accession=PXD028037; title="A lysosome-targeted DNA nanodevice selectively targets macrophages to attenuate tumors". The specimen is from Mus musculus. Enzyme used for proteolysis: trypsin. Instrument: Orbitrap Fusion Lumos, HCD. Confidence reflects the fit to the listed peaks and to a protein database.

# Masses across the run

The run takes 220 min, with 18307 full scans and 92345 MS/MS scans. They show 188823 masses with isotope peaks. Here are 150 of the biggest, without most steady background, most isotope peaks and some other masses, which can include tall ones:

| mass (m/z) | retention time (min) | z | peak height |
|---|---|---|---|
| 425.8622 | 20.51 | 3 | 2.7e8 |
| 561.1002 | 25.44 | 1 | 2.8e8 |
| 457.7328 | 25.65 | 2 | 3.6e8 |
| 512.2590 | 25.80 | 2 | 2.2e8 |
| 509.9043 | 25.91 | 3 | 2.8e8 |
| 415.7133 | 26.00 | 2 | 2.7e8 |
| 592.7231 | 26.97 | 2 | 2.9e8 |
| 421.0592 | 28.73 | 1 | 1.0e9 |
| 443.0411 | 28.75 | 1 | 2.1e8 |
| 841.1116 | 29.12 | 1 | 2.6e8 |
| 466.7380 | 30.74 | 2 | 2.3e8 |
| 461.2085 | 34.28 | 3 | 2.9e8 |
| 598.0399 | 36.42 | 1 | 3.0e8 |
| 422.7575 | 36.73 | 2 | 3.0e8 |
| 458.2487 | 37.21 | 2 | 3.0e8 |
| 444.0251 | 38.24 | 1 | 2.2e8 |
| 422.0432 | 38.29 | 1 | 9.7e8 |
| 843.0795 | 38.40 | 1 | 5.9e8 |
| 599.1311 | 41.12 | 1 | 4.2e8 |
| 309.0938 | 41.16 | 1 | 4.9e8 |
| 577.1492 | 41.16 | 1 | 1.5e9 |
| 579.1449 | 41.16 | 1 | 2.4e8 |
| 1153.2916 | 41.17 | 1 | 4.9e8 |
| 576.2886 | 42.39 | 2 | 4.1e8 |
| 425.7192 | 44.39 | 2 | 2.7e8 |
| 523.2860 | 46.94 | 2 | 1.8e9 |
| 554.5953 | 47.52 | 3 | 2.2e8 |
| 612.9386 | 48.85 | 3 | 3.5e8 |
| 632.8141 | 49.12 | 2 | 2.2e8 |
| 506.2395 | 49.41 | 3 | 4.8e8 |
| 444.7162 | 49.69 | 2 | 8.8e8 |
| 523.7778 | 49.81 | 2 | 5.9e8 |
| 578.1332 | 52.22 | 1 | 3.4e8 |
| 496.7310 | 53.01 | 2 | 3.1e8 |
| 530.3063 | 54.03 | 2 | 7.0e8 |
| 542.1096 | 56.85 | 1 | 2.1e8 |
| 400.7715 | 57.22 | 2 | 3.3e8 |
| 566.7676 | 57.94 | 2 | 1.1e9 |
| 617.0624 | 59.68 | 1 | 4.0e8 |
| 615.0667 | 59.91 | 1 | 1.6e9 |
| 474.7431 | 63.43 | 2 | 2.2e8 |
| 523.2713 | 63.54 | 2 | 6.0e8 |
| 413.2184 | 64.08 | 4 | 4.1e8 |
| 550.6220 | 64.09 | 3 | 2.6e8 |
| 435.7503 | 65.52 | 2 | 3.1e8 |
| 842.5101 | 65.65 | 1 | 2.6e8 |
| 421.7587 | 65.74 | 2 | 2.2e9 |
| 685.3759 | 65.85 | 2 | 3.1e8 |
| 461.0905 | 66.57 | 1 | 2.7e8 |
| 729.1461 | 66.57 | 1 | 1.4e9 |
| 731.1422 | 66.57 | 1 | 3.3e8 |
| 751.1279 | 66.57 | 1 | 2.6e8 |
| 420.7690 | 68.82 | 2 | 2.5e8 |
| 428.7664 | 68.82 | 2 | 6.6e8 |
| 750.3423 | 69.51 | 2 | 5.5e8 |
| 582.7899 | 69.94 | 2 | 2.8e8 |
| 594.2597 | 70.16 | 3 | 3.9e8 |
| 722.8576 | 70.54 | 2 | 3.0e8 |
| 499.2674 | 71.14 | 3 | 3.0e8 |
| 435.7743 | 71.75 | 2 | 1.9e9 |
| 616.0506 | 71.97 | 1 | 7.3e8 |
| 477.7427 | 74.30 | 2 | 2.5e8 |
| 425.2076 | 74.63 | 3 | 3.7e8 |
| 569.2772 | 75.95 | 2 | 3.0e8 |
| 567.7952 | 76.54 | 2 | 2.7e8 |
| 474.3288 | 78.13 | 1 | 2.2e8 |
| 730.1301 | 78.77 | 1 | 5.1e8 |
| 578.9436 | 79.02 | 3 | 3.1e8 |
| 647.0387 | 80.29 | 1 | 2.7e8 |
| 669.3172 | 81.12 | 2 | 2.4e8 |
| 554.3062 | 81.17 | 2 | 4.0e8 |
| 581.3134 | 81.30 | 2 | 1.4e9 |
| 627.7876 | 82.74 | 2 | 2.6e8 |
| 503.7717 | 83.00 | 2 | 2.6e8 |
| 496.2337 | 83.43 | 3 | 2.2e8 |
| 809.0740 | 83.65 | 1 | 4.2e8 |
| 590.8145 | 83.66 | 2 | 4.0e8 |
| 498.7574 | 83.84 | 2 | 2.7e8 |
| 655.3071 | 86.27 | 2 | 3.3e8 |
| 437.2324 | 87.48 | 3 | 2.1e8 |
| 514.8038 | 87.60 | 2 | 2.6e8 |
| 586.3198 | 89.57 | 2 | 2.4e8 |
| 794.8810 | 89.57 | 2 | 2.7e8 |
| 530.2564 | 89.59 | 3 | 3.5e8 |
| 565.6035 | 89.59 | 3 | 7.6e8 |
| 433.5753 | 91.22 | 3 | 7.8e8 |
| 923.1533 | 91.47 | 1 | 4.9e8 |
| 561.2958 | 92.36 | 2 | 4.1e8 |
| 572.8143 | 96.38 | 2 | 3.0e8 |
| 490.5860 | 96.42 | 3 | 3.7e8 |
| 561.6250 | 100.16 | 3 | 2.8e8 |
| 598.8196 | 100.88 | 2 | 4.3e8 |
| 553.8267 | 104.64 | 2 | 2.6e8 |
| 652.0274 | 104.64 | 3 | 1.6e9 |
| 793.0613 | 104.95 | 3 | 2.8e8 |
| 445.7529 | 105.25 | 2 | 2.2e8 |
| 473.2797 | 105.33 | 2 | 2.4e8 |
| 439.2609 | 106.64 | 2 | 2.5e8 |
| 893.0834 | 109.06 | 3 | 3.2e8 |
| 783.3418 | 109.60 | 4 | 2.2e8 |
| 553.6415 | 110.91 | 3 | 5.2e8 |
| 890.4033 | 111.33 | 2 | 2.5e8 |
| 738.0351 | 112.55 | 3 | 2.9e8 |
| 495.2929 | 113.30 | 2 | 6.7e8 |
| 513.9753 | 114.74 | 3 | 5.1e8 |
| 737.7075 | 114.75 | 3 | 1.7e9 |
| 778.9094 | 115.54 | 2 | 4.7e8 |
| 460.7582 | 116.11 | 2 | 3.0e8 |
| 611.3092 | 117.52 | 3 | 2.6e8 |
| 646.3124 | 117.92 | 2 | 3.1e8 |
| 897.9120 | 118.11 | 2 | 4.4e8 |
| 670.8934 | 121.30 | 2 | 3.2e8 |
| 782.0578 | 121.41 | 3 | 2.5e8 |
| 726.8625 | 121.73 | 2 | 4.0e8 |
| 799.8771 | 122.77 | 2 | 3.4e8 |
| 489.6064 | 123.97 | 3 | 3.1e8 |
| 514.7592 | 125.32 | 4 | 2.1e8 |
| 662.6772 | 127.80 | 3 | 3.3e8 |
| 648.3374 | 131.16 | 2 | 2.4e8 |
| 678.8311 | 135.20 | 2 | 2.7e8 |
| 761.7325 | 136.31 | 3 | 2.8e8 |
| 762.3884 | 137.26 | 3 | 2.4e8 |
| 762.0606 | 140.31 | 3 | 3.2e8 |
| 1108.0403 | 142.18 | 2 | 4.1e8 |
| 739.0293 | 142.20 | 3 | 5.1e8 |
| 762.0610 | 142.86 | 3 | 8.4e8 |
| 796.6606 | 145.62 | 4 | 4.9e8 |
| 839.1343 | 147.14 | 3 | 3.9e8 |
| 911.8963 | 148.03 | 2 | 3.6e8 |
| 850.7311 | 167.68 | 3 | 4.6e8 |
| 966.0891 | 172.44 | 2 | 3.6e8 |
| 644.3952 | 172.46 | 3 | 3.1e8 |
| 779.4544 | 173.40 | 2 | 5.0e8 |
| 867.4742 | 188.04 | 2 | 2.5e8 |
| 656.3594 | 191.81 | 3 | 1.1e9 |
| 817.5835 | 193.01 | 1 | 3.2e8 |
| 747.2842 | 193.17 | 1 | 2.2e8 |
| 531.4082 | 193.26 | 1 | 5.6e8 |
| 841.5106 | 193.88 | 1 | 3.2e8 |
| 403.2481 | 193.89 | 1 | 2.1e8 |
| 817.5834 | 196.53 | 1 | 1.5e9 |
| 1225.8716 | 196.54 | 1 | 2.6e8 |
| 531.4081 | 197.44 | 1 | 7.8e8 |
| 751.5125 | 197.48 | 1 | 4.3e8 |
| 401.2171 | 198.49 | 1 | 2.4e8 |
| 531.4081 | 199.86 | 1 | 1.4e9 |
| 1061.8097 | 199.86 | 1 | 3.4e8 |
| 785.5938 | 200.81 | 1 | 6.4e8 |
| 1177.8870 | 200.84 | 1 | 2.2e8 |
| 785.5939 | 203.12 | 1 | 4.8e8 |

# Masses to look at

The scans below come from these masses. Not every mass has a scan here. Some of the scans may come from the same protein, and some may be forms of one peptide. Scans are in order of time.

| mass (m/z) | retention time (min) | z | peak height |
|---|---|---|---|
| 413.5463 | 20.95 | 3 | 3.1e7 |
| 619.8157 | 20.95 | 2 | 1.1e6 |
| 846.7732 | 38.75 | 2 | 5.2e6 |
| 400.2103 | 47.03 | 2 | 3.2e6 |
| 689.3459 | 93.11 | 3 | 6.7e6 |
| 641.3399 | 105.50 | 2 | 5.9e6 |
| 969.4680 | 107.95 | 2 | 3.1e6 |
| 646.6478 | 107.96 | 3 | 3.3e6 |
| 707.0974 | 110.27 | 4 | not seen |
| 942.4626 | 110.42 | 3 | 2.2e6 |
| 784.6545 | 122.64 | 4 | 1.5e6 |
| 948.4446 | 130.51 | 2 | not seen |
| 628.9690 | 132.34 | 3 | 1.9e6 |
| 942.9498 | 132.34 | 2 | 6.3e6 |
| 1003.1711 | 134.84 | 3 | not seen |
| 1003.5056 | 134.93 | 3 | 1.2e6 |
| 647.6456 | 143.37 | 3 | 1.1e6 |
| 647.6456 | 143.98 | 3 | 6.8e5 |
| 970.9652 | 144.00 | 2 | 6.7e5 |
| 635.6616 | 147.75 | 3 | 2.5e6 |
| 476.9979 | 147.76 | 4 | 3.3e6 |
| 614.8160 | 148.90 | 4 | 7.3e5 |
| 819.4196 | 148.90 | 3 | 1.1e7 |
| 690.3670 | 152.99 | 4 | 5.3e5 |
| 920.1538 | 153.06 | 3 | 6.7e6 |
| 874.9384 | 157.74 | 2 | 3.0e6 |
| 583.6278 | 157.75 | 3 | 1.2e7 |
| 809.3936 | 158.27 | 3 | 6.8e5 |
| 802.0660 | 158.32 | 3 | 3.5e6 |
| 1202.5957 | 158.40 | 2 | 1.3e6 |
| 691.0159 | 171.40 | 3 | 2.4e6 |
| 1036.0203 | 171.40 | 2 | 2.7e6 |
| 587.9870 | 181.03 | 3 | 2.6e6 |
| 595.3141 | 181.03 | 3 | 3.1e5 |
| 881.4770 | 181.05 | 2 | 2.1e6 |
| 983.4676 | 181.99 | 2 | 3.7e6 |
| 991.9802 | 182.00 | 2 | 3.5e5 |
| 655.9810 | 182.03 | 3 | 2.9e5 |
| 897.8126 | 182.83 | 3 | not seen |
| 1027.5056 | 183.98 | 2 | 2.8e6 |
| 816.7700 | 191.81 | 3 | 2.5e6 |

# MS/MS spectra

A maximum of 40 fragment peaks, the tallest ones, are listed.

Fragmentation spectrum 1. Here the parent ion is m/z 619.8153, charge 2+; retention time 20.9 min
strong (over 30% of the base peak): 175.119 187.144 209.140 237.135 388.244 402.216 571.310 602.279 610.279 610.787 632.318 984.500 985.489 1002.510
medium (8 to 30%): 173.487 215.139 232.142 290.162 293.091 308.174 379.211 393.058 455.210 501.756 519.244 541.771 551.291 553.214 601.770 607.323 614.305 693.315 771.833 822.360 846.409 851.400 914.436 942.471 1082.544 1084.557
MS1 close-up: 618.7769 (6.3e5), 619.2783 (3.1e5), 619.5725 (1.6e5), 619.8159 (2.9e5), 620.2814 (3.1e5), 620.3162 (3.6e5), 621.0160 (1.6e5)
Sequences that fit:
* HVAALDEDRGR 0.99
Peak identities: 175.119 [y1], 232.142 [y2], 388.244 [y3], 632.318 [y5], 1002.510 [y9], 501.756 [y9++], 551.291 [y10++], 237.135 [b2], 308.174 [b3], 379.211 [b4], 607.323 [b6], 851.400 [b8], 614.305 [y5-H2O], 914.436 [y8-NH3], 984.500 [y9-H2O], 1084.557 [y10-NH3], 290.162 [b3-H2O], 209.140 [a2]

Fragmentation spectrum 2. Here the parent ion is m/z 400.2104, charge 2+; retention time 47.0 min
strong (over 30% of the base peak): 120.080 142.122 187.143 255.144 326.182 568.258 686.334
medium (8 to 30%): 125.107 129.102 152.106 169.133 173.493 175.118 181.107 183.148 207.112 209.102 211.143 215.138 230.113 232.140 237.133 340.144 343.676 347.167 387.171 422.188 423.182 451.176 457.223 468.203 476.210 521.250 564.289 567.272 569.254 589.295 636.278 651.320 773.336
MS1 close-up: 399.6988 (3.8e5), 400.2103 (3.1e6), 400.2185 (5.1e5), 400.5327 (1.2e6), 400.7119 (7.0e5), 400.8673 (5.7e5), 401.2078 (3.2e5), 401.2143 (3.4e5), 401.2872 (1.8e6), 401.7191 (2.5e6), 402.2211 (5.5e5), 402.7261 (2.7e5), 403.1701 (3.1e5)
Sequences that fit:
* LTQMAHV 0.99
Peak identities: 255.144 [y2], 326.182 [y3], 457.223 [y4], 686.334 [y6], 215.138 [b2], 237.133 [y2-H2O], 568.258 [y5-NH3], 187.143 [a2], 340.144 [int MAH], 468.203 [int QMAH]

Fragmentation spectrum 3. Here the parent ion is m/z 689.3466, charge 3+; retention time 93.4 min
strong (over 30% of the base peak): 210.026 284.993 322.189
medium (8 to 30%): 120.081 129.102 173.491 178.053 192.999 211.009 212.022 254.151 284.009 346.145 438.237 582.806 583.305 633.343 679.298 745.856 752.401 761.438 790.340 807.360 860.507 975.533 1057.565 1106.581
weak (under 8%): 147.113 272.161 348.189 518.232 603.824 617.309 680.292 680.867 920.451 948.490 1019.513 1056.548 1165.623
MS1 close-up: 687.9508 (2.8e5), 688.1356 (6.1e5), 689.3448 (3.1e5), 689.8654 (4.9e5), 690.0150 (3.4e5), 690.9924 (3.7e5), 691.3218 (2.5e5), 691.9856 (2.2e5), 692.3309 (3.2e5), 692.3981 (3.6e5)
Sequences that fit:
* KLAPQC[Carbamidomethyl]TVTFLQSEDGSGK 0.60
Peak identities: 147.113 [y1], 348.189 [y4], 679.298 [y7], 807.360 [y8], 129.102 [y1-H2O], 120.081 [F immonium]

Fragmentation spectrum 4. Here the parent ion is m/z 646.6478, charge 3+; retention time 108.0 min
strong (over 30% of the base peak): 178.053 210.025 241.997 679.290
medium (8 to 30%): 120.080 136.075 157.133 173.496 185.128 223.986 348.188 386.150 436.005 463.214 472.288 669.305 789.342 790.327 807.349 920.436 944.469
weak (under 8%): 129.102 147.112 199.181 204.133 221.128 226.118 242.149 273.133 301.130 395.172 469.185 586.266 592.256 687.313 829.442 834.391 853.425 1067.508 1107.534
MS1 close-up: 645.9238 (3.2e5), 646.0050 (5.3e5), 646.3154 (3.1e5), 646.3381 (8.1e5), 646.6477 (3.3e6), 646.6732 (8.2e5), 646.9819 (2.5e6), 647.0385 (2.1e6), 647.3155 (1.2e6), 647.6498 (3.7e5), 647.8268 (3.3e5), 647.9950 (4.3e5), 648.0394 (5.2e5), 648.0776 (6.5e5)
Sequences that fit:
* LAPQC[Carbamidomethyl]TVTFLQSEDGSGK 0.99
Peak identities: 147.112 [y1], 204.133 [y2], 348.188 [y4], 463.214 [y5], 592.256 [y6], 679.290 [y7], 807.349 [y8], 920.436 [y9], 1067.508 [y10], 185.128 [b2], 129.102 [y1-H2O], 789.342 [y8-H2O], 790.327 [y8-NH3], 395.172 [y8-H2O++], 853.425 [b8-H2O], 157.133 [a2], 386.150 [int PQC[Carbamidomethyl]], 586.266 [int PQC[Carbamidomethyl]TV], 687.313 [int PQC[Carbamidomethyl]TVT], 120.080 [F immonium]

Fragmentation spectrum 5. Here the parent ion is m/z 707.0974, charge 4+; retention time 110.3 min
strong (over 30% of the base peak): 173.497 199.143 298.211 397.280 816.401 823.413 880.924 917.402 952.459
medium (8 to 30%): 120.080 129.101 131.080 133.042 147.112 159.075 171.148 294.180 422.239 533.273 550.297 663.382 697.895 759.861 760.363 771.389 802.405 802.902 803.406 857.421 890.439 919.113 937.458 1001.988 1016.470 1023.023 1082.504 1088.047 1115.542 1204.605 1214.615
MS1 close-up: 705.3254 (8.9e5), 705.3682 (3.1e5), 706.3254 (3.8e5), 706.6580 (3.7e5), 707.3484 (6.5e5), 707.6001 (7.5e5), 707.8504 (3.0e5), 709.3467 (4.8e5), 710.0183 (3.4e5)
Sequences that fit:
* ASVC[Carbamidomethyl]PHEGVPRPSGSLELEC[Carbamidomethyl]LQQFK 0.99
Peak identities: 147.112 [y1], 294.180 [y2], 422.239 [y3], 550.297 [y4], 663.382 [y5], 823.413 [y6], 952.459 [y7], 533.273 [y8++], 1023.023 [y18++], 1204.605 [y21++], 803.406 [y21+++], 159.075 [b2], 759.861 [b15++], 816.401 [b16++], 880.924 [b17++], 937.458 [b18++], 1001.988 [b19++], 129.101 [y1-H2O], 1016.470 [b10-H2O], 131.080 [a2], 120.080 [F immonium], 133.042 [C(cam) immonium], 760.363 [b15++ isotope]

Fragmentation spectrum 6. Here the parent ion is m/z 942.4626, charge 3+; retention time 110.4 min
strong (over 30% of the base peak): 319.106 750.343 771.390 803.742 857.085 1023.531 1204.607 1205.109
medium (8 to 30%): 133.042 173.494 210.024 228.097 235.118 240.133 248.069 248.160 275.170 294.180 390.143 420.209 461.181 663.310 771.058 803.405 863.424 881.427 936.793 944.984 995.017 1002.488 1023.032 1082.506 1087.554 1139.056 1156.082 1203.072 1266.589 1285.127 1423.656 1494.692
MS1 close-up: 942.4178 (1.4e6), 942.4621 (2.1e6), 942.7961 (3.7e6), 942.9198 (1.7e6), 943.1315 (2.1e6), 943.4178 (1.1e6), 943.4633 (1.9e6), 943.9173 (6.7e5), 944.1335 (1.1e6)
The same neutral mass as scan 5, at another charge and at about the same time. Shared peaks include that scan's y2, y18++ and y21++.
Sequences that fit:
* ASVC[Carbamidomethyl]PHEGVPRPSGSLELEC[Carbamidomethyl]LQQFK 0.90
Peak identities: 294.180 [y2], 944.984 [y16++], 1023.032 [y18++], 1087.554 [y19++], 1156.082 [y20++], 1204.607 [y21++], 1266.589 [b23++], 240.133 [b3-H2O], 936.793 [precursor-NH3+++], 133.042 [C(cam) immonium], 1023.531 [y18++ isotope], 1205.109 [y21++ isotope]

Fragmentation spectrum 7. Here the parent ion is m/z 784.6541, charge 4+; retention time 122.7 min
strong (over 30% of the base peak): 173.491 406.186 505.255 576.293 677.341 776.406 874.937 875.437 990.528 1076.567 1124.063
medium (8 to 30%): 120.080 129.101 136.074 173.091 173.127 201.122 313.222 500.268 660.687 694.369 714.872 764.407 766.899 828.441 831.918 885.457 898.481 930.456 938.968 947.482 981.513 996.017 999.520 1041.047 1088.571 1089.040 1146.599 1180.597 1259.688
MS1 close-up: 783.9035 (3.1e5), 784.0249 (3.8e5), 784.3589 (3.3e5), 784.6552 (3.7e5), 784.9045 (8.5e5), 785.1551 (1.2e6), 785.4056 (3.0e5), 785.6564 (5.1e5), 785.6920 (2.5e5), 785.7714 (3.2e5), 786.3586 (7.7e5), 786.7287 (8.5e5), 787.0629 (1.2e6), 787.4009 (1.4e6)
Sequences that fit:
* KLAPQC[Carbamidomethyl]TVTFLQSEDGSGKGAALVTAVAC[Carbamidomethyl]R 0.90
Peak identities: 406.186 [y3], 505.255 [y4], 576.293 [y5], 677.341 [y6], 776.406 [y7], 1088.571 [y11], 766.899 [y16++], 874.937 [y18++], 938.968 [y19++], 313.222 [b3], 898.481 [b8], 999.520 [b9], 500.268 [b9++], 1146.599 [b10], 1259.688 [b11], 694.369 [b12++], 1124.063 [b22++], 1180.597 [b23++], 930.456 [y19-NH3++], 981.513 [b9-H2O], 173.091 [int TA], 173.127 [int TV-CO], 201.122 [int TV], 120.080 [F immonium], 875.437 [y18++ isotope]

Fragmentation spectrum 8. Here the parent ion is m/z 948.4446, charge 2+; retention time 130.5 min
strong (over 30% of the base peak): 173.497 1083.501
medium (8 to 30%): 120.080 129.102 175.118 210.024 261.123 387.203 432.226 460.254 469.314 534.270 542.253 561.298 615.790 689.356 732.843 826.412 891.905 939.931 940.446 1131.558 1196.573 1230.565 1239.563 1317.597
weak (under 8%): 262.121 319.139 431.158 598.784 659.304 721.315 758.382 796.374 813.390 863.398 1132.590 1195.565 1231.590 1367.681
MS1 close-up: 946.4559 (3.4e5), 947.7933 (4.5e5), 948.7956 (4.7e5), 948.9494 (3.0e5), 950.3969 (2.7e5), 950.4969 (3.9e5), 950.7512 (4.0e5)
Sequences that fit:
* LGFNFSFPC[Carbamidomethyl]HQTGLDR 0.99
Peak identities: 175.118 [y1], 460.254 [y4], 561.298 [y5], 689.356 [y6], 826.412 [y7], 1083.501 [y9], 542.253 [y9++], 1230.565 [y10], 615.790 [y10++], 1317.597 [y11], 659.304 [y11++], 732.843 [y12++], 863.398 [y14++], 891.905 [y15++], 432.226 [b4], 813.390 [b7], 796.374 [b7-NH3], 939.931 [precursor-NH3++], 319.139 [int GFN], 120.080 [F immonium]

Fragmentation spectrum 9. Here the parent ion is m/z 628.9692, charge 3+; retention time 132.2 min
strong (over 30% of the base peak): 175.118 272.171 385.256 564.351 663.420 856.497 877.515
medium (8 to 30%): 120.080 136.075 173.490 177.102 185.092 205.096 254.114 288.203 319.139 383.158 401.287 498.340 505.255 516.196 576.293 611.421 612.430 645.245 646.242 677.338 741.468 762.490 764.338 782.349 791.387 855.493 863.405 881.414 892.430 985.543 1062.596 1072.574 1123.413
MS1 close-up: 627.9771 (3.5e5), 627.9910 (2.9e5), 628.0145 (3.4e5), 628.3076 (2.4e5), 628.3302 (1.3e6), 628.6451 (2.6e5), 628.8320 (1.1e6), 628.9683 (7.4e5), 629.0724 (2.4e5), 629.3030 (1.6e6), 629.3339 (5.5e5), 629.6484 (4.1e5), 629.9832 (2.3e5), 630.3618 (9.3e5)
Sequences that fit:
* GFNASGC[Carbamidomethyl]EGQDVVYLLR 0.99
Peak identities: 175.118 [y1], 288.203 [y2], 401.287 [y3], 564.351 [y4], 663.420 [y5], 762.490 [y6], 877.515 [y7], 1062.596 [y9], 205.096 [b2], 319.139 [b3], 1123.413 [b11], 177.102 [a2], 120.080 [F immonium], 136.075 [Y immonium]

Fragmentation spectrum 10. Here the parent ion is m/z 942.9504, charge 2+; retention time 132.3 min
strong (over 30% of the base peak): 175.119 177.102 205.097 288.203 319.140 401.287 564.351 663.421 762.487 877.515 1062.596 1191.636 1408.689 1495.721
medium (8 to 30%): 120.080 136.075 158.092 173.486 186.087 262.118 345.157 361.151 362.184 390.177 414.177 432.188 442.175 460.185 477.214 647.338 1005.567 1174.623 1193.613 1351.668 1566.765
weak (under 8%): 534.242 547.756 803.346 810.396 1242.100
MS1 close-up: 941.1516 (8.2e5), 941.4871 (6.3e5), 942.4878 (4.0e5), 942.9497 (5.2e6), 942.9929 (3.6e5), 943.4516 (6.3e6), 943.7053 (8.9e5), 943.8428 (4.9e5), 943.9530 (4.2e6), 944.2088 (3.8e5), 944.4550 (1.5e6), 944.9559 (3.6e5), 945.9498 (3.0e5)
The same neutral mass as scan 9, in a different charge state and at about the same time. Shared peaks include scan 9's y1, y2, y3, y4, y5, y6, y7 and y9.
Sequences that fit:
* GFNASGC[Carbamidomethyl]EGQDVVYLLR 0.99
Peak identities: 175.119 [y1], 288.203 [y2], 401.287 [y3], 564.351 [y4], 663.421 [y5], 762.487 [y6], 877.515 [y7], 1005.567 [y8], 1062.596 [y9], 1191.636 [y10], 1351.668 [y11], 1408.689 [y12], 1495.721 [y13], 1566.765 [y14], 205.097 [b2], 319.140 [b3], 390.177 [b4], 477.214 [b5], 158.092 [y1-NH3], 460.185 [b5-NH3], 177.102 [a2], 362.184 [a4], 186.087 [int NA], 262.118 [int FN], 120.080 [F immonium], 136.075 [Y immonium]

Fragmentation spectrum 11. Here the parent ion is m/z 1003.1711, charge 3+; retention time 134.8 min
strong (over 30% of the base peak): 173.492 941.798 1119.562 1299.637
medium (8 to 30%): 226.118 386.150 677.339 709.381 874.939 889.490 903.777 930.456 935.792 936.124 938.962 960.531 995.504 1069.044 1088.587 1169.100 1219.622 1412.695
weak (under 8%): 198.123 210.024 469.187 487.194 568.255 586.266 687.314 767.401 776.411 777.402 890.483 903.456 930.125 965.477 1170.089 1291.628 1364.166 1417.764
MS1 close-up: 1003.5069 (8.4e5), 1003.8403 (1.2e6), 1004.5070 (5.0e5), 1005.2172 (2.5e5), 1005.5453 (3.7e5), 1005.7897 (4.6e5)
Relative to scan 7, the neutral mass is about 128.10 Da lighter. The peaks in common include scan 7's y6, y7, y11, y18++ and y19++.
Sequences that fit:
* LAPQC[Carbamidomethyl]TVTFLQSEDGSGKGAALVTAVAC[Carbamidomethyl]R 0.99
Peak identities: 677.339 [y6], 776.411 [y7], 889.490 [y8], 960.531 [y9], 1088.587 [y11], 1417.764 [y15], 709.381 [y15++], 874.939 [y18++], 938.962 [y19++], 995.504 [y20++], 1069.044 [y21++], 1119.562 [y22++], 1169.100 [y23++], 1219.622 [y24++], 1299.637 [y25++], 941.798 [y27+++], 965.477 [y28+++], 930.456 [y19-NH3++], 198.123 [int PQ-CO], 226.118 [int PQ], 386.150 [int PQC[Carbamidomethyl]], 487.194 [int PQC[Carbamidomethyl]T], 586.266 [int PQC[Carbamidomethyl]TV], 687.314 [int PQC[Carbamidomethyl]TVT]

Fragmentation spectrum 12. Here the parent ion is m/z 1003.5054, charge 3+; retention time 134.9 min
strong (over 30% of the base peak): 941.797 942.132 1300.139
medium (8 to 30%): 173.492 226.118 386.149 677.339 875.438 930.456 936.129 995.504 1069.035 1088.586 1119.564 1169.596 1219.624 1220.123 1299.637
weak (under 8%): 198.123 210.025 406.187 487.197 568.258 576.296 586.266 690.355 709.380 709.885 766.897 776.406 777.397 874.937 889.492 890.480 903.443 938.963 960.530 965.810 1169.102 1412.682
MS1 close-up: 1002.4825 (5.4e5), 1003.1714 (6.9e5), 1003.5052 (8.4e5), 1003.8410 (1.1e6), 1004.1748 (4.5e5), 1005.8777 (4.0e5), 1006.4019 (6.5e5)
Sequences that fit:
* LAPQC[Carbamidomethyl]TVTFLQSEDGSGKGAALVTAVAC[Carbamidomethyl]R picked at isotope +1 0.99
Peak identities: 406.187 [y3], 576.296 [y5], 677.339 [y6], 776.406 [y7], 889.492 [y8], 960.530 [y9], 1088.586 [y11], 709.380 [y15++], 766.897 [y16++], 874.937 [y18++], 938.963 [y19++], 995.504 [y20++], 1069.035 [y21++], 1119.564 [y22++], 1169.102 [y23++], 1219.624 [y24++], 1299.637 [y25++], 941.797 [y27+++], 930.456 [y19-NH3++], 386.149 [int PQC[Carbamidomethyl]], 487.197 [int PQC[Carbamidomethyl]T], 586.266 [int PQC[Carbamidomethyl]TV], 709.885 [y15++ isotope], 875.438 [y18++ isotope], 942.132 [y27+++ isotope], 1169.596 [y23++ isotope], 1220.123 [y24++ isotope], 1300.139 [y25++ isotope]

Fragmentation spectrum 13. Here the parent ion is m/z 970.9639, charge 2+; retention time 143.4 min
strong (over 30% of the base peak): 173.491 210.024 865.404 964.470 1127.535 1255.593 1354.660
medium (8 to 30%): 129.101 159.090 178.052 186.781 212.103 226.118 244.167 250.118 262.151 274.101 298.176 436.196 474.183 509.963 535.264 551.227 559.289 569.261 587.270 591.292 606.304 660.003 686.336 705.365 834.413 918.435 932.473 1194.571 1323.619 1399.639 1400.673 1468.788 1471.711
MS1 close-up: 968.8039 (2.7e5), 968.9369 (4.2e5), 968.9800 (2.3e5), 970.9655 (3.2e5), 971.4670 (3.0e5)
Sequences that fit:
* ASDAELVQYVC[Carbamidomethyl]VAVC[Carbamidomethyl]TR 0.99
Peak identities: 436.196 [y3], 535.264 [y4], 606.304 [y5], 705.365 [y6], 865.404 [y7], 964.470 [y8], 1127.535 [y9], 1255.593 [y10], 1354.660 [y11], 834.413 [y14++], 274.101 [b3], 474.183 [b5], 587.270 [b6], 686.336 [b7], 569.261 [b6-H2O], 551.227 [int QYVC[Carbamidomethyl]]

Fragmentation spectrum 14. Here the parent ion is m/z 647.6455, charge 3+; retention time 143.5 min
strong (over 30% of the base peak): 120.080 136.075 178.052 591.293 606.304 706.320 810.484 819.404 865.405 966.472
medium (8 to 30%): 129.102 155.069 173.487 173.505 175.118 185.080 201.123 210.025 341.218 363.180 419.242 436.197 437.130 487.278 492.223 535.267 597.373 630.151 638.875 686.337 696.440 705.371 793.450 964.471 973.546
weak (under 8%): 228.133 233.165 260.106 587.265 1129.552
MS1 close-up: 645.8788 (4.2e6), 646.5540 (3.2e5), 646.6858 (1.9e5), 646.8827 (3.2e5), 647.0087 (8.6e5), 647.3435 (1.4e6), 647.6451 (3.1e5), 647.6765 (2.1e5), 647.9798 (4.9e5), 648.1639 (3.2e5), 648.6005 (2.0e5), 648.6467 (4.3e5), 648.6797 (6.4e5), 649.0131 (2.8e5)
Same neutral mass as scan 13, in a different charge state and at about the same time. Recurring here: scan 13's b6, b7, y3, y4, y5, y6, y7 and y8.
Sequences that fit:
* ASDAELVQYVC[Carbamidomethyl]VAVC[Carbamidomethyl]TR 0.99
Peak identities: 175.118 [y1], 436.197 [y3], 535.267 [y4], 606.304 [y5], 705.371 [y6], 865.405 [y7], 964.471 [y8], 587.265 [b6], 686.337 [b7], 341.218 [int LVQ], 136.075 [Y immonium]
Likely interfering peptide: KQLVAGVNYFLDVEMGR (3+), giving 363.180 [y3], 492.223 [y4], 591.293 [y5], 597.373 [b6], 696.440 [b7], 706.320 [y6], 810.484 [b8], 819.404 [y7], 966.472 [y8], 973.546 [b9]

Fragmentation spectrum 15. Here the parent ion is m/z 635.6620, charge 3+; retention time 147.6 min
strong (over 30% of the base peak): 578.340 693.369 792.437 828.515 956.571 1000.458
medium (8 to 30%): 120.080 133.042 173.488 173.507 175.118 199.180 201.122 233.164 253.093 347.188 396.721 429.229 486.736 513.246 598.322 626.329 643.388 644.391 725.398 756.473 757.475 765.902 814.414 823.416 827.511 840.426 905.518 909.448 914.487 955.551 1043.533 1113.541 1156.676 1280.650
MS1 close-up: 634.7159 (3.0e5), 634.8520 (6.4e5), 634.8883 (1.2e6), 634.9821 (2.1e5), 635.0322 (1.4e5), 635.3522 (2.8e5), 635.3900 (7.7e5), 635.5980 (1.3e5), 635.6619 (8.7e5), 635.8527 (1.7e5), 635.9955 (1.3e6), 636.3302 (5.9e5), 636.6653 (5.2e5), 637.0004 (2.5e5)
Sequences that fit:
* LFDHIVDC[Carbamidomethyl]IVDFQKR 0.99
Peak identities: 175.118 [y1], 578.340 [y4], 693.369 [y5], 347.188 [y5++], 792.437 [y6], 396.721 [y6++], 905.518 [y7], 513.246 [b4], 626.329 [b5], 725.398 [b6], 840.426 [b7], 1000.458 [b8], 1113.541 [b9], 233.164 [a2], 253.093 [int DH], 120.080 [F immonium], 133.042 [C(cam) immonium]

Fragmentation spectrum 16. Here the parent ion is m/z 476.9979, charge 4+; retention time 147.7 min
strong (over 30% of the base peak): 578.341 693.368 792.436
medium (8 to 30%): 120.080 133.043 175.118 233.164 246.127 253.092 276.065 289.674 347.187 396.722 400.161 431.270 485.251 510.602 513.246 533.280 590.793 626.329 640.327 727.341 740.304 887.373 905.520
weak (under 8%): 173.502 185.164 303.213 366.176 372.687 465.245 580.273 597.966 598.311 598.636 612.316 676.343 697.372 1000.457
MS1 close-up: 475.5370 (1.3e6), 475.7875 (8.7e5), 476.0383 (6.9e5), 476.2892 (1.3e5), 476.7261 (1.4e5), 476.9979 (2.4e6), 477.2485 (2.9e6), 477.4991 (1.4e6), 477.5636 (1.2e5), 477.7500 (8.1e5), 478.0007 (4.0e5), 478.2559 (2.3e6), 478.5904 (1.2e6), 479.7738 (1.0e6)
The same neutral mass as scan 15, in a different charge state and at about the same time. The peaks in common include scan 15's b8, y1, y4, y5, y5++, y6, y6++ and y7.
Sequences that fit:
* LFDHIVDC[Carbamidomethyl]IVDFQKR 0.99
Peak identities: 175.118 [y1], 303.213 [y2], 431.270 [y3], 578.341 [y4], 289.674 [y4++], 693.368 [y5], 347.187 [y5++], 792.436 [y6], 396.722 [y6++], 905.520 [y7], 533.280 [y8++], 590.793 [y9++], 640.327 [y10++], 510.602 [y12+++], 597.966 [y14+++], 513.246 [b4], 626.329 [b5], 1000.457 [b8], 676.343 [y5-NH3], 233.164 [a2], 485.251 [a4], 253.092 [int DH], 276.065 [int DC[Carbamidomethyl]], 366.176 [int DHI], 400.161 [int FDH], 465.245 [int DHIV], 120.080 [F immonium], 133.043 [C(cam) immonium]

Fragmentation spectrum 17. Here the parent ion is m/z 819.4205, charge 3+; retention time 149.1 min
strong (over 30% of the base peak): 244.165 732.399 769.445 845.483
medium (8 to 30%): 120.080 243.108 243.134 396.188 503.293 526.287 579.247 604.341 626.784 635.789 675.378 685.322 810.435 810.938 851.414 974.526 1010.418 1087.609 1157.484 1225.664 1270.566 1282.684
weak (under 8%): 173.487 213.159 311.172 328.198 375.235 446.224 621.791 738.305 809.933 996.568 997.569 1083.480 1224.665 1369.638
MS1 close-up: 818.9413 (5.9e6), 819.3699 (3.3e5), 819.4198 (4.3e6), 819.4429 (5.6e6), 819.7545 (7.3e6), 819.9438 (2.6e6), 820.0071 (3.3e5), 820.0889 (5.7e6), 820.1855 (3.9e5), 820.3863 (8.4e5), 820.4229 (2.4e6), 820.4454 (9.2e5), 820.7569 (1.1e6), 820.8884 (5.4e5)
Sequences that fit:
* STPHGTEQGDFLVLELGATGASLR 0.99
Peak identities: 375.235 [y3], 503.293 [y5], 604.341 [y6], 675.378 [y7], 732.399 [y8], 845.483 [y9], 974.526 [y10], 1087.609 [y11], 1010.418 [b10], 1157.484 [b11], 579.247 [b11++], 1270.566 [b12], 635.789 [b12++], 1369.638 [b13], 685.322 [b13++], 626.784 [b12-H2O++], 213.159 [int LV], 243.134 [int LE], 120.080 [F immonium]

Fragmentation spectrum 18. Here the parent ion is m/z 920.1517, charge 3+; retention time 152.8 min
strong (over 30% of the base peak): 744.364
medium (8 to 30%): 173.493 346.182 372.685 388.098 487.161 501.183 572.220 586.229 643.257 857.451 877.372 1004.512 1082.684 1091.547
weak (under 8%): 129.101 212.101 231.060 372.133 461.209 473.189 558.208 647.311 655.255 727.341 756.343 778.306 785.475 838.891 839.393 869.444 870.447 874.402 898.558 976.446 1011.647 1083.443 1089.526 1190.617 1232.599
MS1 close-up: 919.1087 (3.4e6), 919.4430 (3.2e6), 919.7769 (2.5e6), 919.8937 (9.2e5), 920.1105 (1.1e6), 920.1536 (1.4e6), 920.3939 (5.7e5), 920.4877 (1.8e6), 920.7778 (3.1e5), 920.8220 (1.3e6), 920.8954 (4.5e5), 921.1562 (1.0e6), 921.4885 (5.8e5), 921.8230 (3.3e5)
Sequences that fit:
* ILKETVTLLAPNC[Carbamidomethyl]DVSFIPSVDGGGR 0.90
Peak identities: 346.182 [y4], 461.209 [y5], 647.311 [y7], 744.364 [y8], 372.685 [y8++], 857.451 [y9], 1004.512 [y10], 1091.547 [y11], 1190.617 [y12], 838.891 [y16++], 874.402 [y17++], 785.475 [b7], 898.558 [b8], 1011.647 [b9], 1082.684 [b10], 727.341 [y8-NH3], 212.101 [int PN], 372.133 [int PNC[Carbamidomethyl]], 487.161 [int PNC[Carbamidomethyl]D], 586.229 [int PNC[Carbamidomethyl]DV], 839.393 [y16++ isotope]

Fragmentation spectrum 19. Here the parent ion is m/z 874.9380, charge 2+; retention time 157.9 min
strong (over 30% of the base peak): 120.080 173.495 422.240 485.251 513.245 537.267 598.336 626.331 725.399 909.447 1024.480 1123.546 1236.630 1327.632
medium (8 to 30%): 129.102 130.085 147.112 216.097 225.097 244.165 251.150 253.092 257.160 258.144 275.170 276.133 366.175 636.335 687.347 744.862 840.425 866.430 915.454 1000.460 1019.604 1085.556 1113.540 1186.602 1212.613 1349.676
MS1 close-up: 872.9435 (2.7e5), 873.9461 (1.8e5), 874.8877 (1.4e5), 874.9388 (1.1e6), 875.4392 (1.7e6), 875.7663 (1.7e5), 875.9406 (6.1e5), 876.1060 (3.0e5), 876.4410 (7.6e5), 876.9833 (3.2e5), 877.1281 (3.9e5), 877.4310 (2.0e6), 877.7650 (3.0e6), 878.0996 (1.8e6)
Compared with scan 16, the neutral mass is about 156.10 Da lighter. Recurring here: scan 16's b4, b5 and b8. Moved by the same mass: scan 16's y2 to 147.112 (y1 here), y3 to 275.170 (y2 here), y4 to 422.240 (y3 here), y5 to 537.267 (y4 here), y6 to 636.335 (y5 here).
Sequences that fit:
* LFDHIVDC[Carbamidomethyl]IVDFQK 0.99
Peak identities: 147.112 [y1], 275.170 [y2], 422.240 [y3], 537.267 [y4], 636.335 [y5], 909.447 [y7], 1024.480 [y8], 1123.546 [y9], 1236.630 [y10], 687.347 [y11++], 744.862 [y12++], 513.245 [b4], 626.331 [b5], 725.399 [b6], 840.425 [b7], 1000.460 [b8], 1113.540 [b9], 1212.613 [b10], 1327.632 [b11], 129.102 [y1-H2O], 130.085 [y1-NH3], 257.160 [y2-H2O], 258.144 [y2-NH3], 598.336 [a5], 866.430 [precursor-NH3++], 225.097 [int DH-CO], 251.150 [int HI], 253.092 [int DH], 276.133 [int FQ], 366.175 [int DHI], 120.080 [F immonium]
Likely interfering peptide: EASIYTGITLSEYFR (2+), giving 485.251 [y3], 915.454 [y7], 1085.556 [y9], 1349.676 [y11]

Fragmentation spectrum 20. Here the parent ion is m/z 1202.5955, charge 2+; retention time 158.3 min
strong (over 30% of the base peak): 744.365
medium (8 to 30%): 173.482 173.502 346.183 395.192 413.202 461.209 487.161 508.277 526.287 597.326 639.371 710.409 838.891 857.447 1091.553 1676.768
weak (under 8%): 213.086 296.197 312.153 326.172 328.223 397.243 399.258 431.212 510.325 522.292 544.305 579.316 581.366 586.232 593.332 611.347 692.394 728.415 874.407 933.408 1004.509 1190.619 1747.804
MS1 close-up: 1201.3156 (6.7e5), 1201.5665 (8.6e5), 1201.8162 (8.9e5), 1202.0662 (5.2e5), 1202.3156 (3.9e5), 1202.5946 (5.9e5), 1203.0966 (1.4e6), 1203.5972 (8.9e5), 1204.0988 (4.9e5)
Compared with scan 18, this peptide measures about 354.26 Da lighter. Shared peaks include scan 18's y5, y8, y9, y10, y11, y12, y16++ and y17++. Moved by the same mass: scan 18's b7 to 431.212 (b4 here), b8 to 544.305 (b5 here), b10 to 728.415 (b7 here).
Sequences that fit:
* ETVTLLAPNC[Carbamidomethyl]DVSFIPSVDGGGR 0.99
Peak identities: 346.183 [y4], 461.209 [y5], 744.365 [y8], 857.447 [y9], 1004.509 [y10], 1091.553 [y11], 1190.619 [y12], 1676.768 [y16], 838.891 [y16++], 1747.804 [y17], 874.407 [y17++], 431.212 [b4], 544.305 [b5], 728.415 [b7], 213.086 [b2-H2O], 312.153 [b3-H2O], 413.202 [b4-H2O], 526.287 [b5-H2O], 639.371 [b6-H2O], 710.409 [b7-H2O], 328.223 [int TLL], 397.243 [int IPSV], 399.258 [int TLLA], 487.161 [int PNC[Carbamidomethyl]D], 586.232 [int PNC[Carbamidomethyl]DV]

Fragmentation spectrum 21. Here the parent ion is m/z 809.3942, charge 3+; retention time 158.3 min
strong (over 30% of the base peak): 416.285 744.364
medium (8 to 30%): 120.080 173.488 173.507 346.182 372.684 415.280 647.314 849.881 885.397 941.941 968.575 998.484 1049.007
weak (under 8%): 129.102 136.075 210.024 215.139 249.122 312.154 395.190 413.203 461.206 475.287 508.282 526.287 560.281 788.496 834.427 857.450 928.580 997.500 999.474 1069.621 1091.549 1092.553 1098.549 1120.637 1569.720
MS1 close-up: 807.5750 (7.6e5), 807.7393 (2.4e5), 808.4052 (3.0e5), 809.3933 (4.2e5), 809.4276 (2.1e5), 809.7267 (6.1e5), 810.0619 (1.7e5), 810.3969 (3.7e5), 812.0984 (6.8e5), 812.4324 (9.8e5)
Relative to scan 20, this peptide measures about 21.98 Da heavier. Shared peaks include that scan's y4, y5, y8, y9 and y11. Moved by the same mass, divided by the ion's charge: that scan's y16++ to 849.881, y17++ to 885.397.
Sequences that fit:
* ETVTLLAPNC[Carbamidomethyl]DVSFIPSVDGGGR with a sodium ion in place of a proton (+21.982 Da); the site is not settled 0.90
Peak identities: 346.182 [y4], 461.206 [y5], 560.281 [y6], 647.314 [y7], 744.364 [y8], 372.684 [y8++], 857.450 [y9], 1091.549 [y11], 849.881 [y16++], 885.397 [y17++], 941.941 [y18++], 998.484 [y19++], 1049.007 [y20++], 1098.549 [y21++], 1569.720 [b14], 312.154 [b3-H2O], 413.203 [b4-H2O], 526.287 [b5-H2O], 215.139 [int TL], 120.080 [F immonium], 1092.553 [y11 isotope]

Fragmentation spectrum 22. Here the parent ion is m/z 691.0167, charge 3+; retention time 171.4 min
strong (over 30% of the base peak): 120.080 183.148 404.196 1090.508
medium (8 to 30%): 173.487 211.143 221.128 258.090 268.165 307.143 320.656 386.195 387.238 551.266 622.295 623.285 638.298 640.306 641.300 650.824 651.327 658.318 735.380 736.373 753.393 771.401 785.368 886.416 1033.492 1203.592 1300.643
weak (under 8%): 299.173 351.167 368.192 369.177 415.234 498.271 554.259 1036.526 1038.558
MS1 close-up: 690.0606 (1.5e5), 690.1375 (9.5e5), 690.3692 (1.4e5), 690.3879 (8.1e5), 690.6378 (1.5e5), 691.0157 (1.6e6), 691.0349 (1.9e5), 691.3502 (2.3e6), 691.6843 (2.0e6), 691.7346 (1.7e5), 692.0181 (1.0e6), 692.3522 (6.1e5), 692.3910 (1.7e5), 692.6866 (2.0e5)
Sequences that fit:
* QGLSGQSLPLGFTFSFPC[Carbamidomethyl]K 0.99
Peak identities: 307.143 [y2], 404.196 [y3], 551.266 [y4], 638.298 [y5], 785.368 [y6], 886.416 [y7], 1033.492 [y8], 1090.508 [y9], 1203.592 [y10], 1300.643 [y11], 650.824 [y11++], 299.173 [b3], 658.318 [b7], 771.401 [b8], 1038.558 [b11], 368.192 [b4-H2O], 369.177 [b4-NH3], 554.259 [b6-NH3], 640.306 [b7-H2O], 753.393 [b8-H2O], 183.148 [int LP-CO], 211.143 [int LP], 258.090 [int PC[Carbamidomethyl]], 268.165 [int PLG], 415.234 [int PLGF], 120.080 [F immonium], 651.327 [y11++ isotope]

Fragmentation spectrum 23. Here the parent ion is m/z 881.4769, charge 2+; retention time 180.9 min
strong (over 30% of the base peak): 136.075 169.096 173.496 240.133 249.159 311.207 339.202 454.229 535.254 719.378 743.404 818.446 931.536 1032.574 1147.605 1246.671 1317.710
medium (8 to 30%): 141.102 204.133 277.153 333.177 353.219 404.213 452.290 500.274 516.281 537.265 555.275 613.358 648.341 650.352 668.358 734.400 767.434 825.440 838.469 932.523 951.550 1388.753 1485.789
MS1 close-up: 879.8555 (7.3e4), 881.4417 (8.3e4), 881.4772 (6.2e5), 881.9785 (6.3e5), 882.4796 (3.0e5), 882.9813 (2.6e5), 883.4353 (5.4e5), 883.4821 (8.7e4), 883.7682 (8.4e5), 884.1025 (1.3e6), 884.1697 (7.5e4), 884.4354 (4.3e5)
Sequences that fit:
* LYPAAVDTIVAIMAEGK 0.99
Peak identities: 204.133 [y2], 333.177 [y3], 404.213 [y4], 535.254 [y5], 648.341 [y6], 719.378 [y7], 818.446 [y8], 931.536 [y9], 1032.574 [y10], 1147.605 [y11], 1246.671 [y12], 1317.710 [y13], 1388.753 [y14], 1485.789 [y15], 743.404 [y15++], 277.153 [b2], 516.281 [b5], 650.352 [y13-H2O++], 734.400 [y15-H2O++], 249.159 [a2], 141.102 [int PA-CO], 169.096 [int PA], 240.133 [int PAA], 339.202 [int PAAV], 454.229 [int PAAVD], 555.275 [int PAAVDT], 136.075 [Y immonium]

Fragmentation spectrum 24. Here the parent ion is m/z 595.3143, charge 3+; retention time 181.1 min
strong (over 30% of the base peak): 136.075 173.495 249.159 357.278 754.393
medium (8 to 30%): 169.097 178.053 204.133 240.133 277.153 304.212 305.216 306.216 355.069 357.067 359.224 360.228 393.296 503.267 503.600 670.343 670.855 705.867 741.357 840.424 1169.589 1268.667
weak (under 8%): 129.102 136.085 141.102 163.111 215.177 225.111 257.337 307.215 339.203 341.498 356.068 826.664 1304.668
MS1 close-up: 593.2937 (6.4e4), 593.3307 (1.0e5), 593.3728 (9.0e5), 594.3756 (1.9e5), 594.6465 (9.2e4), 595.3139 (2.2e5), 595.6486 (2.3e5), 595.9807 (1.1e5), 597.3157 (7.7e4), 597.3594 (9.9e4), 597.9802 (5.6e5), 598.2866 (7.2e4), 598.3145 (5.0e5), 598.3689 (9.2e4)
Compared with scan 23, the neutral mass is about 21.98 Da heavier. The peaks in common include that scan's b2 and y2. Shifted by that mass, divided by the ion's charge: that scan's y7 to 741.357, y8 to 840.424, y11 to 1169.589, y12 to 1268.667, y15++ to 754.393.
Sequences that fit:
* LYPAAVDTIVAIMAEGK with a sodium ion in place of a proton (+21.982 Da); the site is not settled 0.90
Peak identities: 204.133 [y2], 741.357 [y7], 840.424 [y8], 1169.589 [y11], 1268.667 [y12], 670.343 [y13++], 705.867 [y14++], 754.393 [y15++], 503.267 [y15+++], 277.153 [b2], 129.102 [y1-H2O], 249.159 [a2], 240.133 [int PAA], 339.203 [int PAAV], 136.075 [Y immonium], 503.600 [y15+++ isotope]

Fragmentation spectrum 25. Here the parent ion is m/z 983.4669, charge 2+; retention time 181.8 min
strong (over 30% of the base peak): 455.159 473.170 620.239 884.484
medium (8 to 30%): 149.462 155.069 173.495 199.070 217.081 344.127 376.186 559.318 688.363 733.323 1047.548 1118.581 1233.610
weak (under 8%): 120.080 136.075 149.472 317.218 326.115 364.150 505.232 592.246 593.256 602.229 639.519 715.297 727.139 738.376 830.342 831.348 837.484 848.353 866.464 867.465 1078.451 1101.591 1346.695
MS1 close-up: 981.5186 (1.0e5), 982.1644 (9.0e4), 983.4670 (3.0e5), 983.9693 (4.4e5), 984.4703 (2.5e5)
Sequences that fit:
* C[Pyro-carbamidomethyl]LSEFLDAYPVENQGLK 0.70
Peak identities: 317.218 [y3], 559.318 [y5], 688.363 [y6], 884.484 [y8], 1047.548 [y9], 1118.581 [y10], 1233.610 [y11], 1346.695 [y12], 344.127 [b3], 473.170 [b4], 620.239 [b5], 733.323 [b6], 848.353 [b7], 867.465 [y8-NH3], 738.376 [y13-H2O++], 326.115 [b3-H2O], 455.159 [b4-H2O], 602.229 [b5-H2O], 830.342 [b7-H2O], 592.246 [a5], 199.070 [int SE-H2O], 217.081 [int SE], 364.150 [int SEF], 376.186 [int FLD], 505.232 [int EFLD], 120.080 [F immonium], 136.075 [Y immonium], 831.348 [b7-H2O isotope]

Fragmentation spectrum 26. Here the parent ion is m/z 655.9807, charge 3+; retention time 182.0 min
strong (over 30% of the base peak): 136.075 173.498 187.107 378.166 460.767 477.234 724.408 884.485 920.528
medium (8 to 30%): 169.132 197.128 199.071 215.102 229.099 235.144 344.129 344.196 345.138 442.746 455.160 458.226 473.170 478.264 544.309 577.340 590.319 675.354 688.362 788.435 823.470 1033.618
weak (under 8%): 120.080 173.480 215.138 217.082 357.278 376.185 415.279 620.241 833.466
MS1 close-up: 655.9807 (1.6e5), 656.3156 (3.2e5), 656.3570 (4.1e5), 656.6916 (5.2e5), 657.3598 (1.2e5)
Sequences that fit:
* C[Pyro-carbamidomethyl]LSEFLDAYPVENQGLK 0.40
Peak identities: 688.362 [y6], 884.485 [y8], 442.746 [y8++], 344.129 [b3], 473.170 [b4], 620.241 [b5], 455.160 [b4-H2O], 229.099 [a2], 376.185 [int FLD], 477.234 [int LSEF], 120.080 [F immonium], 136.075 [Y immonium]

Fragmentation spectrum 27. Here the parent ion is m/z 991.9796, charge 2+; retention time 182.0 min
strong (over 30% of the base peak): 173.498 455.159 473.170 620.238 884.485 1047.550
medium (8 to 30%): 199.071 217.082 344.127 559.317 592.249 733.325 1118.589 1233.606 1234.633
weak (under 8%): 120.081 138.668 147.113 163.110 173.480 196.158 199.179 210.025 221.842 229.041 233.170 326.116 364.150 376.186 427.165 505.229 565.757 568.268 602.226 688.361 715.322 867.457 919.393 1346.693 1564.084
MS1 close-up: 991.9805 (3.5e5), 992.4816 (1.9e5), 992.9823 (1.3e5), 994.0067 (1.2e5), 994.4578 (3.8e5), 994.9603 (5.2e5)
Sequences that fit:
* C[Carbamidomethyl]LSEFLDAYPVENQGLK 0.99
Peak identities: 147.113 [y1], 559.317 [y5], 688.361 [y6], 884.485 [y8], 1047.550 [y9], 1118.589 [y10], 1233.606 [y11], 1346.693 [y12], 867.457 [y8-NH3], 364.150 [int SEF], 376.186 [int FLD], 505.229 [int EFLD], 568.268 [int PVENQ], 120.081 [F immonium]

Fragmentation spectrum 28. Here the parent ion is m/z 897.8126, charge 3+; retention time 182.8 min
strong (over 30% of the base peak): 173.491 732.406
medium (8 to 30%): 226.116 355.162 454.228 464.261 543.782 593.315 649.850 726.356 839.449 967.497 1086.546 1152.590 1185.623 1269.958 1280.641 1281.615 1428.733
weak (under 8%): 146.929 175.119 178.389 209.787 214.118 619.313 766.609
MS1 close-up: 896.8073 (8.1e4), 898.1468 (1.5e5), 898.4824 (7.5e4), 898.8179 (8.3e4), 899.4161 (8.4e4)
Sequences that fit:
* SREFVIPQEVILGAGQQLFDFAAR 0.99
Peak identities: 175.119 [y1], 464.261 [y4], 726.356 [y6], 839.449 [y7], 967.497 [y8], 1152.590 [y10], 1280.641 [y12], 619.313 [b5], 732.406 [b6], 1086.546 [b9], 543.782 [b9++], 1185.623 [b10], 593.315 [b10++], 649.850 [b11++], 226.116 [int PQ], 355.162 [int PQE], 454.228 [int PQEV]

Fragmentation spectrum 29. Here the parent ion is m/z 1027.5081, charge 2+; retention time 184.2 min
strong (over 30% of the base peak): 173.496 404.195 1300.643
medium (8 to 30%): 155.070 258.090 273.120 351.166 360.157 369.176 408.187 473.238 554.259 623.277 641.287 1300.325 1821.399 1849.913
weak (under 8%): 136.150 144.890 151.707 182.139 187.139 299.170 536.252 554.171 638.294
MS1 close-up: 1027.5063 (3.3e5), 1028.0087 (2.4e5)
Compared with scan 22, this peptide measures about 17.03 Da lighter. Recurring here: that scan's y3, y5 and y11. Shifted by that mass: that scan's b7 to 641.287.
Sequences that fit:
* [Gln->pyro-Glu]-QGLSGQSLPLGFTFSFPC[Carbamidomethyl]K 0.90
Peak identities: 404.195 [y3], 638.294 [y5], 1300.643 [y11], 369.176 [b4], 554.259 [b6], 641.287 [b7], 351.166 [b4-H2O], 408.187 [b5-H2O], 536.252 [b6-H2O], 623.277 [b7-H2O], 258.090 [int PC[Carbamidomethyl]], 273.120 [int SGQ]

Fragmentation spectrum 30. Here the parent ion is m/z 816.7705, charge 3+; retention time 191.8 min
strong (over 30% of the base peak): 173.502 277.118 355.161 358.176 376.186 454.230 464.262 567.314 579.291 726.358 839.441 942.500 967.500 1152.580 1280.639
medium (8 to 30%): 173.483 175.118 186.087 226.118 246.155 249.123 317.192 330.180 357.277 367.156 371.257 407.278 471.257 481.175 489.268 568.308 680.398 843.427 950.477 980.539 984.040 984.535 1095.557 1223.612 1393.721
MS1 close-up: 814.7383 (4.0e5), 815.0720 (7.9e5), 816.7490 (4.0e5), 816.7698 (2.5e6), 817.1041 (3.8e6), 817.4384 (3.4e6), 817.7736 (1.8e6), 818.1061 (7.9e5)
Compared with scan 28, the neutral mass is about 243.13 Da lighter. The peaks in common include scan 28's y1, y4, y6, y7, y8, y10 and y12. Shifted by that mass: scan 28's b5 to 376.186 (b3 here), b6 to 489.268 (b4 here), b9 to 843.427 (b7 here), b10 to 942.500 (b8 here).
Sequences that fit:
* EFVIPQEVILGAGQQLFDFAAR 0.99
Peak identities: 175.118 [y1], 246.155 [y2], 317.192 [y3], 464.262 [y4], 579.291 [y5], 726.358 [y6], 839.441 [y7], 967.500 [y8], 1095.557 [y9], 1152.580 [y10], 1223.612 [y11], 1280.639 [y12], 1393.721 [y13], 277.118 [b2], 376.186 [b3], 489.268 [b4], 843.427 [b7], 942.500 [b8], 950.477 [y8-NH3], 358.176 [b3-H2O], 471.257 [b4-H2O], 568.308 [b5-H2O], 249.123 [a2], 186.087 [int GQ], 226.118 [int PQ], 355.161 [int PQE], 454.230 [int PQEV], 567.314 [int PQEVI], 680.398 [int PQEVIL]

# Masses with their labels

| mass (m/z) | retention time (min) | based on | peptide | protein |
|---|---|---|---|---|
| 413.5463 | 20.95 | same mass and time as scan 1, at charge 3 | HVAALDEDRGR | Hk3 |
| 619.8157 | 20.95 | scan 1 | HVAALDEDRGR | Hk3 |
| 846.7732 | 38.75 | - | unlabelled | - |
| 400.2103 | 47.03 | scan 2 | LTQMAHV | Hk3 |
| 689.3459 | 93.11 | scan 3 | KLAPQC[Carbamidomethyl]TVTFLQSEDGSGK (uncertain) | Hk3, if the peptide is right |
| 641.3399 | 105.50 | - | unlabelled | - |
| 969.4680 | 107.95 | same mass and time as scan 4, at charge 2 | LAPQC[Carbamidomethyl]TVTFLQSEDGSGK | Hk3 |
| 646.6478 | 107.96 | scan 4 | LAPQC[Carbamidomethyl]TVTFLQSEDGSGK | Hk3 |
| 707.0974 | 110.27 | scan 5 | ASVC[Carbamidomethyl]PHEGVPRPSGSLELEC[Carbamidomethyl]LQQFK | Hk3 |
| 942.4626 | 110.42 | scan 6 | ASVC[Carbamidomethyl]PHEGVPRPSGSLELEC[Carbamidomethyl]LQQFK | Hk3 |
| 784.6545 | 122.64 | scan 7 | KLAPQC[Carbamidomethyl]TVTFLQSEDGSGKGAALVTAVAC[Carbamidomethyl]R | Hk3 |
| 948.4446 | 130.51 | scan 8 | LGFNFSFPC[Carbamidomethyl]HQTGLDR | Hk3 |
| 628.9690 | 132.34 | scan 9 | GFNASGC[Carbamidomethyl]EGQDVVYLLR | Hk3 |
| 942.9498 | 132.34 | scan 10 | GFNASGC[Carbamidomethyl]EGQDVVYLLR | Hk3 |
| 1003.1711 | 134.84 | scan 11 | LAPQC[Carbamidomethyl]TVTFLQSEDGSGKGAALVTAVAC[Carbamidomethyl]R | Hk3 |
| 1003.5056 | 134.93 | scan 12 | LAPQC[Carbamidomethyl]TVTFLQSEDGSGKGAALVTAVAC[Carbamidomethyl]R picked at isotope +1 | Hk3 |
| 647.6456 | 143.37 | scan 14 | ASDAELVQYVC[Carbamidomethyl]VAVC[Carbamidomethyl]TR | Hk3 |
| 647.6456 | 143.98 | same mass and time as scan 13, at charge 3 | ASDAELVQYVC[Carbamidomethyl]VAVC[Carbamidomethyl]TR | Hk3 |
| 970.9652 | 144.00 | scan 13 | ASDAELVQYVC[Carbamidomethyl]VAVC[Carbamidomethyl]TR | Hk3 |
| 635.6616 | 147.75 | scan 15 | LFDHIVDC[Carbamidomethyl]IVDFQKR | Hk3 |
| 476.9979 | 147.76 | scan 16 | LFDHIVDC[Carbamidomethyl]IVDFQKR | Hk3 |
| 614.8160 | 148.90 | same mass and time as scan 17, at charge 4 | STPHGTEQGDFLVLELGATGASLR | Hk3 |
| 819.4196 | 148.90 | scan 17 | STPHGTEQGDFLVLELGATGASLR | Hk3 |
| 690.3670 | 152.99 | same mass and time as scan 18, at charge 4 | ILKETVTLLAPNC[Carbamidomethyl]DVSFIPSVDGGGR | Hk3 |
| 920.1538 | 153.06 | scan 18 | ILKETVTLLAPNC[Carbamidomethyl]DVSFIPSVDGGGR | Hk3 |
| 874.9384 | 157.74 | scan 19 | LFDHIVDC[Carbamidomethyl]IVDFQK | Hk3 |
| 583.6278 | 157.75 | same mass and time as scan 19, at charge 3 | LFDHIVDC[Carbamidomethyl]IVDFQK | Hk3 |
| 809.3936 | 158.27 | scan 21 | ETVTLLAPNC[Carbamidomethyl]DVSFIPSVDGGGR plus a sodium ion in place of a proton (+21.982 Da), site not determined | Hk3 |
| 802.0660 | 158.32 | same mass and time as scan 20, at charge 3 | ETVTLLAPNC[Carbamidomethyl]DVSFIPSVDGGGR | Hk3 |
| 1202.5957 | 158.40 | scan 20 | ETVTLLAPNC[Carbamidomethyl]DVSFIPSVDGGGR | Hk3 |
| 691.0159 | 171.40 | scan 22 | QGLSGQSLPLGFTFSFPC[Carbamidomethyl]K | Hk3 |
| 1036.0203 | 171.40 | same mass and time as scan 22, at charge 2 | QGLSGQSLPLGFTFSFPC[Carbamidomethyl]K | Hk3 |
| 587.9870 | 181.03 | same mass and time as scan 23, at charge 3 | LYPAAVDTIVAIMAEGK | Mcts1 |
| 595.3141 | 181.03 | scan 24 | LYPAAVDTIVAIMAEGK and a sodium ion in place of a proton (+21.982 Da), position not fixed by the fragments | Mcts1 |
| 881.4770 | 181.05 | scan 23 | LYPAAVDTIVAIMAEGK | Mcts1 |
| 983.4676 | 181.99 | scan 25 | C[Pyro-carbamidomethyl]LSEFLDAYPVENQGLK (uncertain) | Hk3, if the peptide is right |
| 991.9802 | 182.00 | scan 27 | C[Carbamidomethyl]LSEFLDAYPVENQGLK | Hk3 |
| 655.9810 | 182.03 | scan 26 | C[Pyro-carbamidomethyl]LSEFLDAYPVENQGLK (only a guess) | Hk3, if the peptide is right |
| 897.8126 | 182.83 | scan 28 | SREFVIPQEVILGAGQQLFDFAAR | Hk3 |
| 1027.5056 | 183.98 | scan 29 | [Gln->pyro-Glu]-QGLSGQSLPLGFTFSFPC[Carbamidomethyl]K | Hk3 |
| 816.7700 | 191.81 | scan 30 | EFVIPQEVILGAGQQLFDFAAR | Hk3 |

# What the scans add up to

- Scans 1, 2, 4, 5, 6, 7, 8, 9, 10, 11, 12, 13, 14, 15, 16, 17, 18, 19, 20, 21, 22, 27, 28, 29 and 30: 18 peptides of Hexokinase-3 (Hk3, Q3TRM8). These scans cover residues 15-39, 79-102, 120-176, 255-265, 376-392, 437-462, 579-612, 627-643 and 886-922 of its 922 residues. Scans 3, 25 and 26 may belong here too.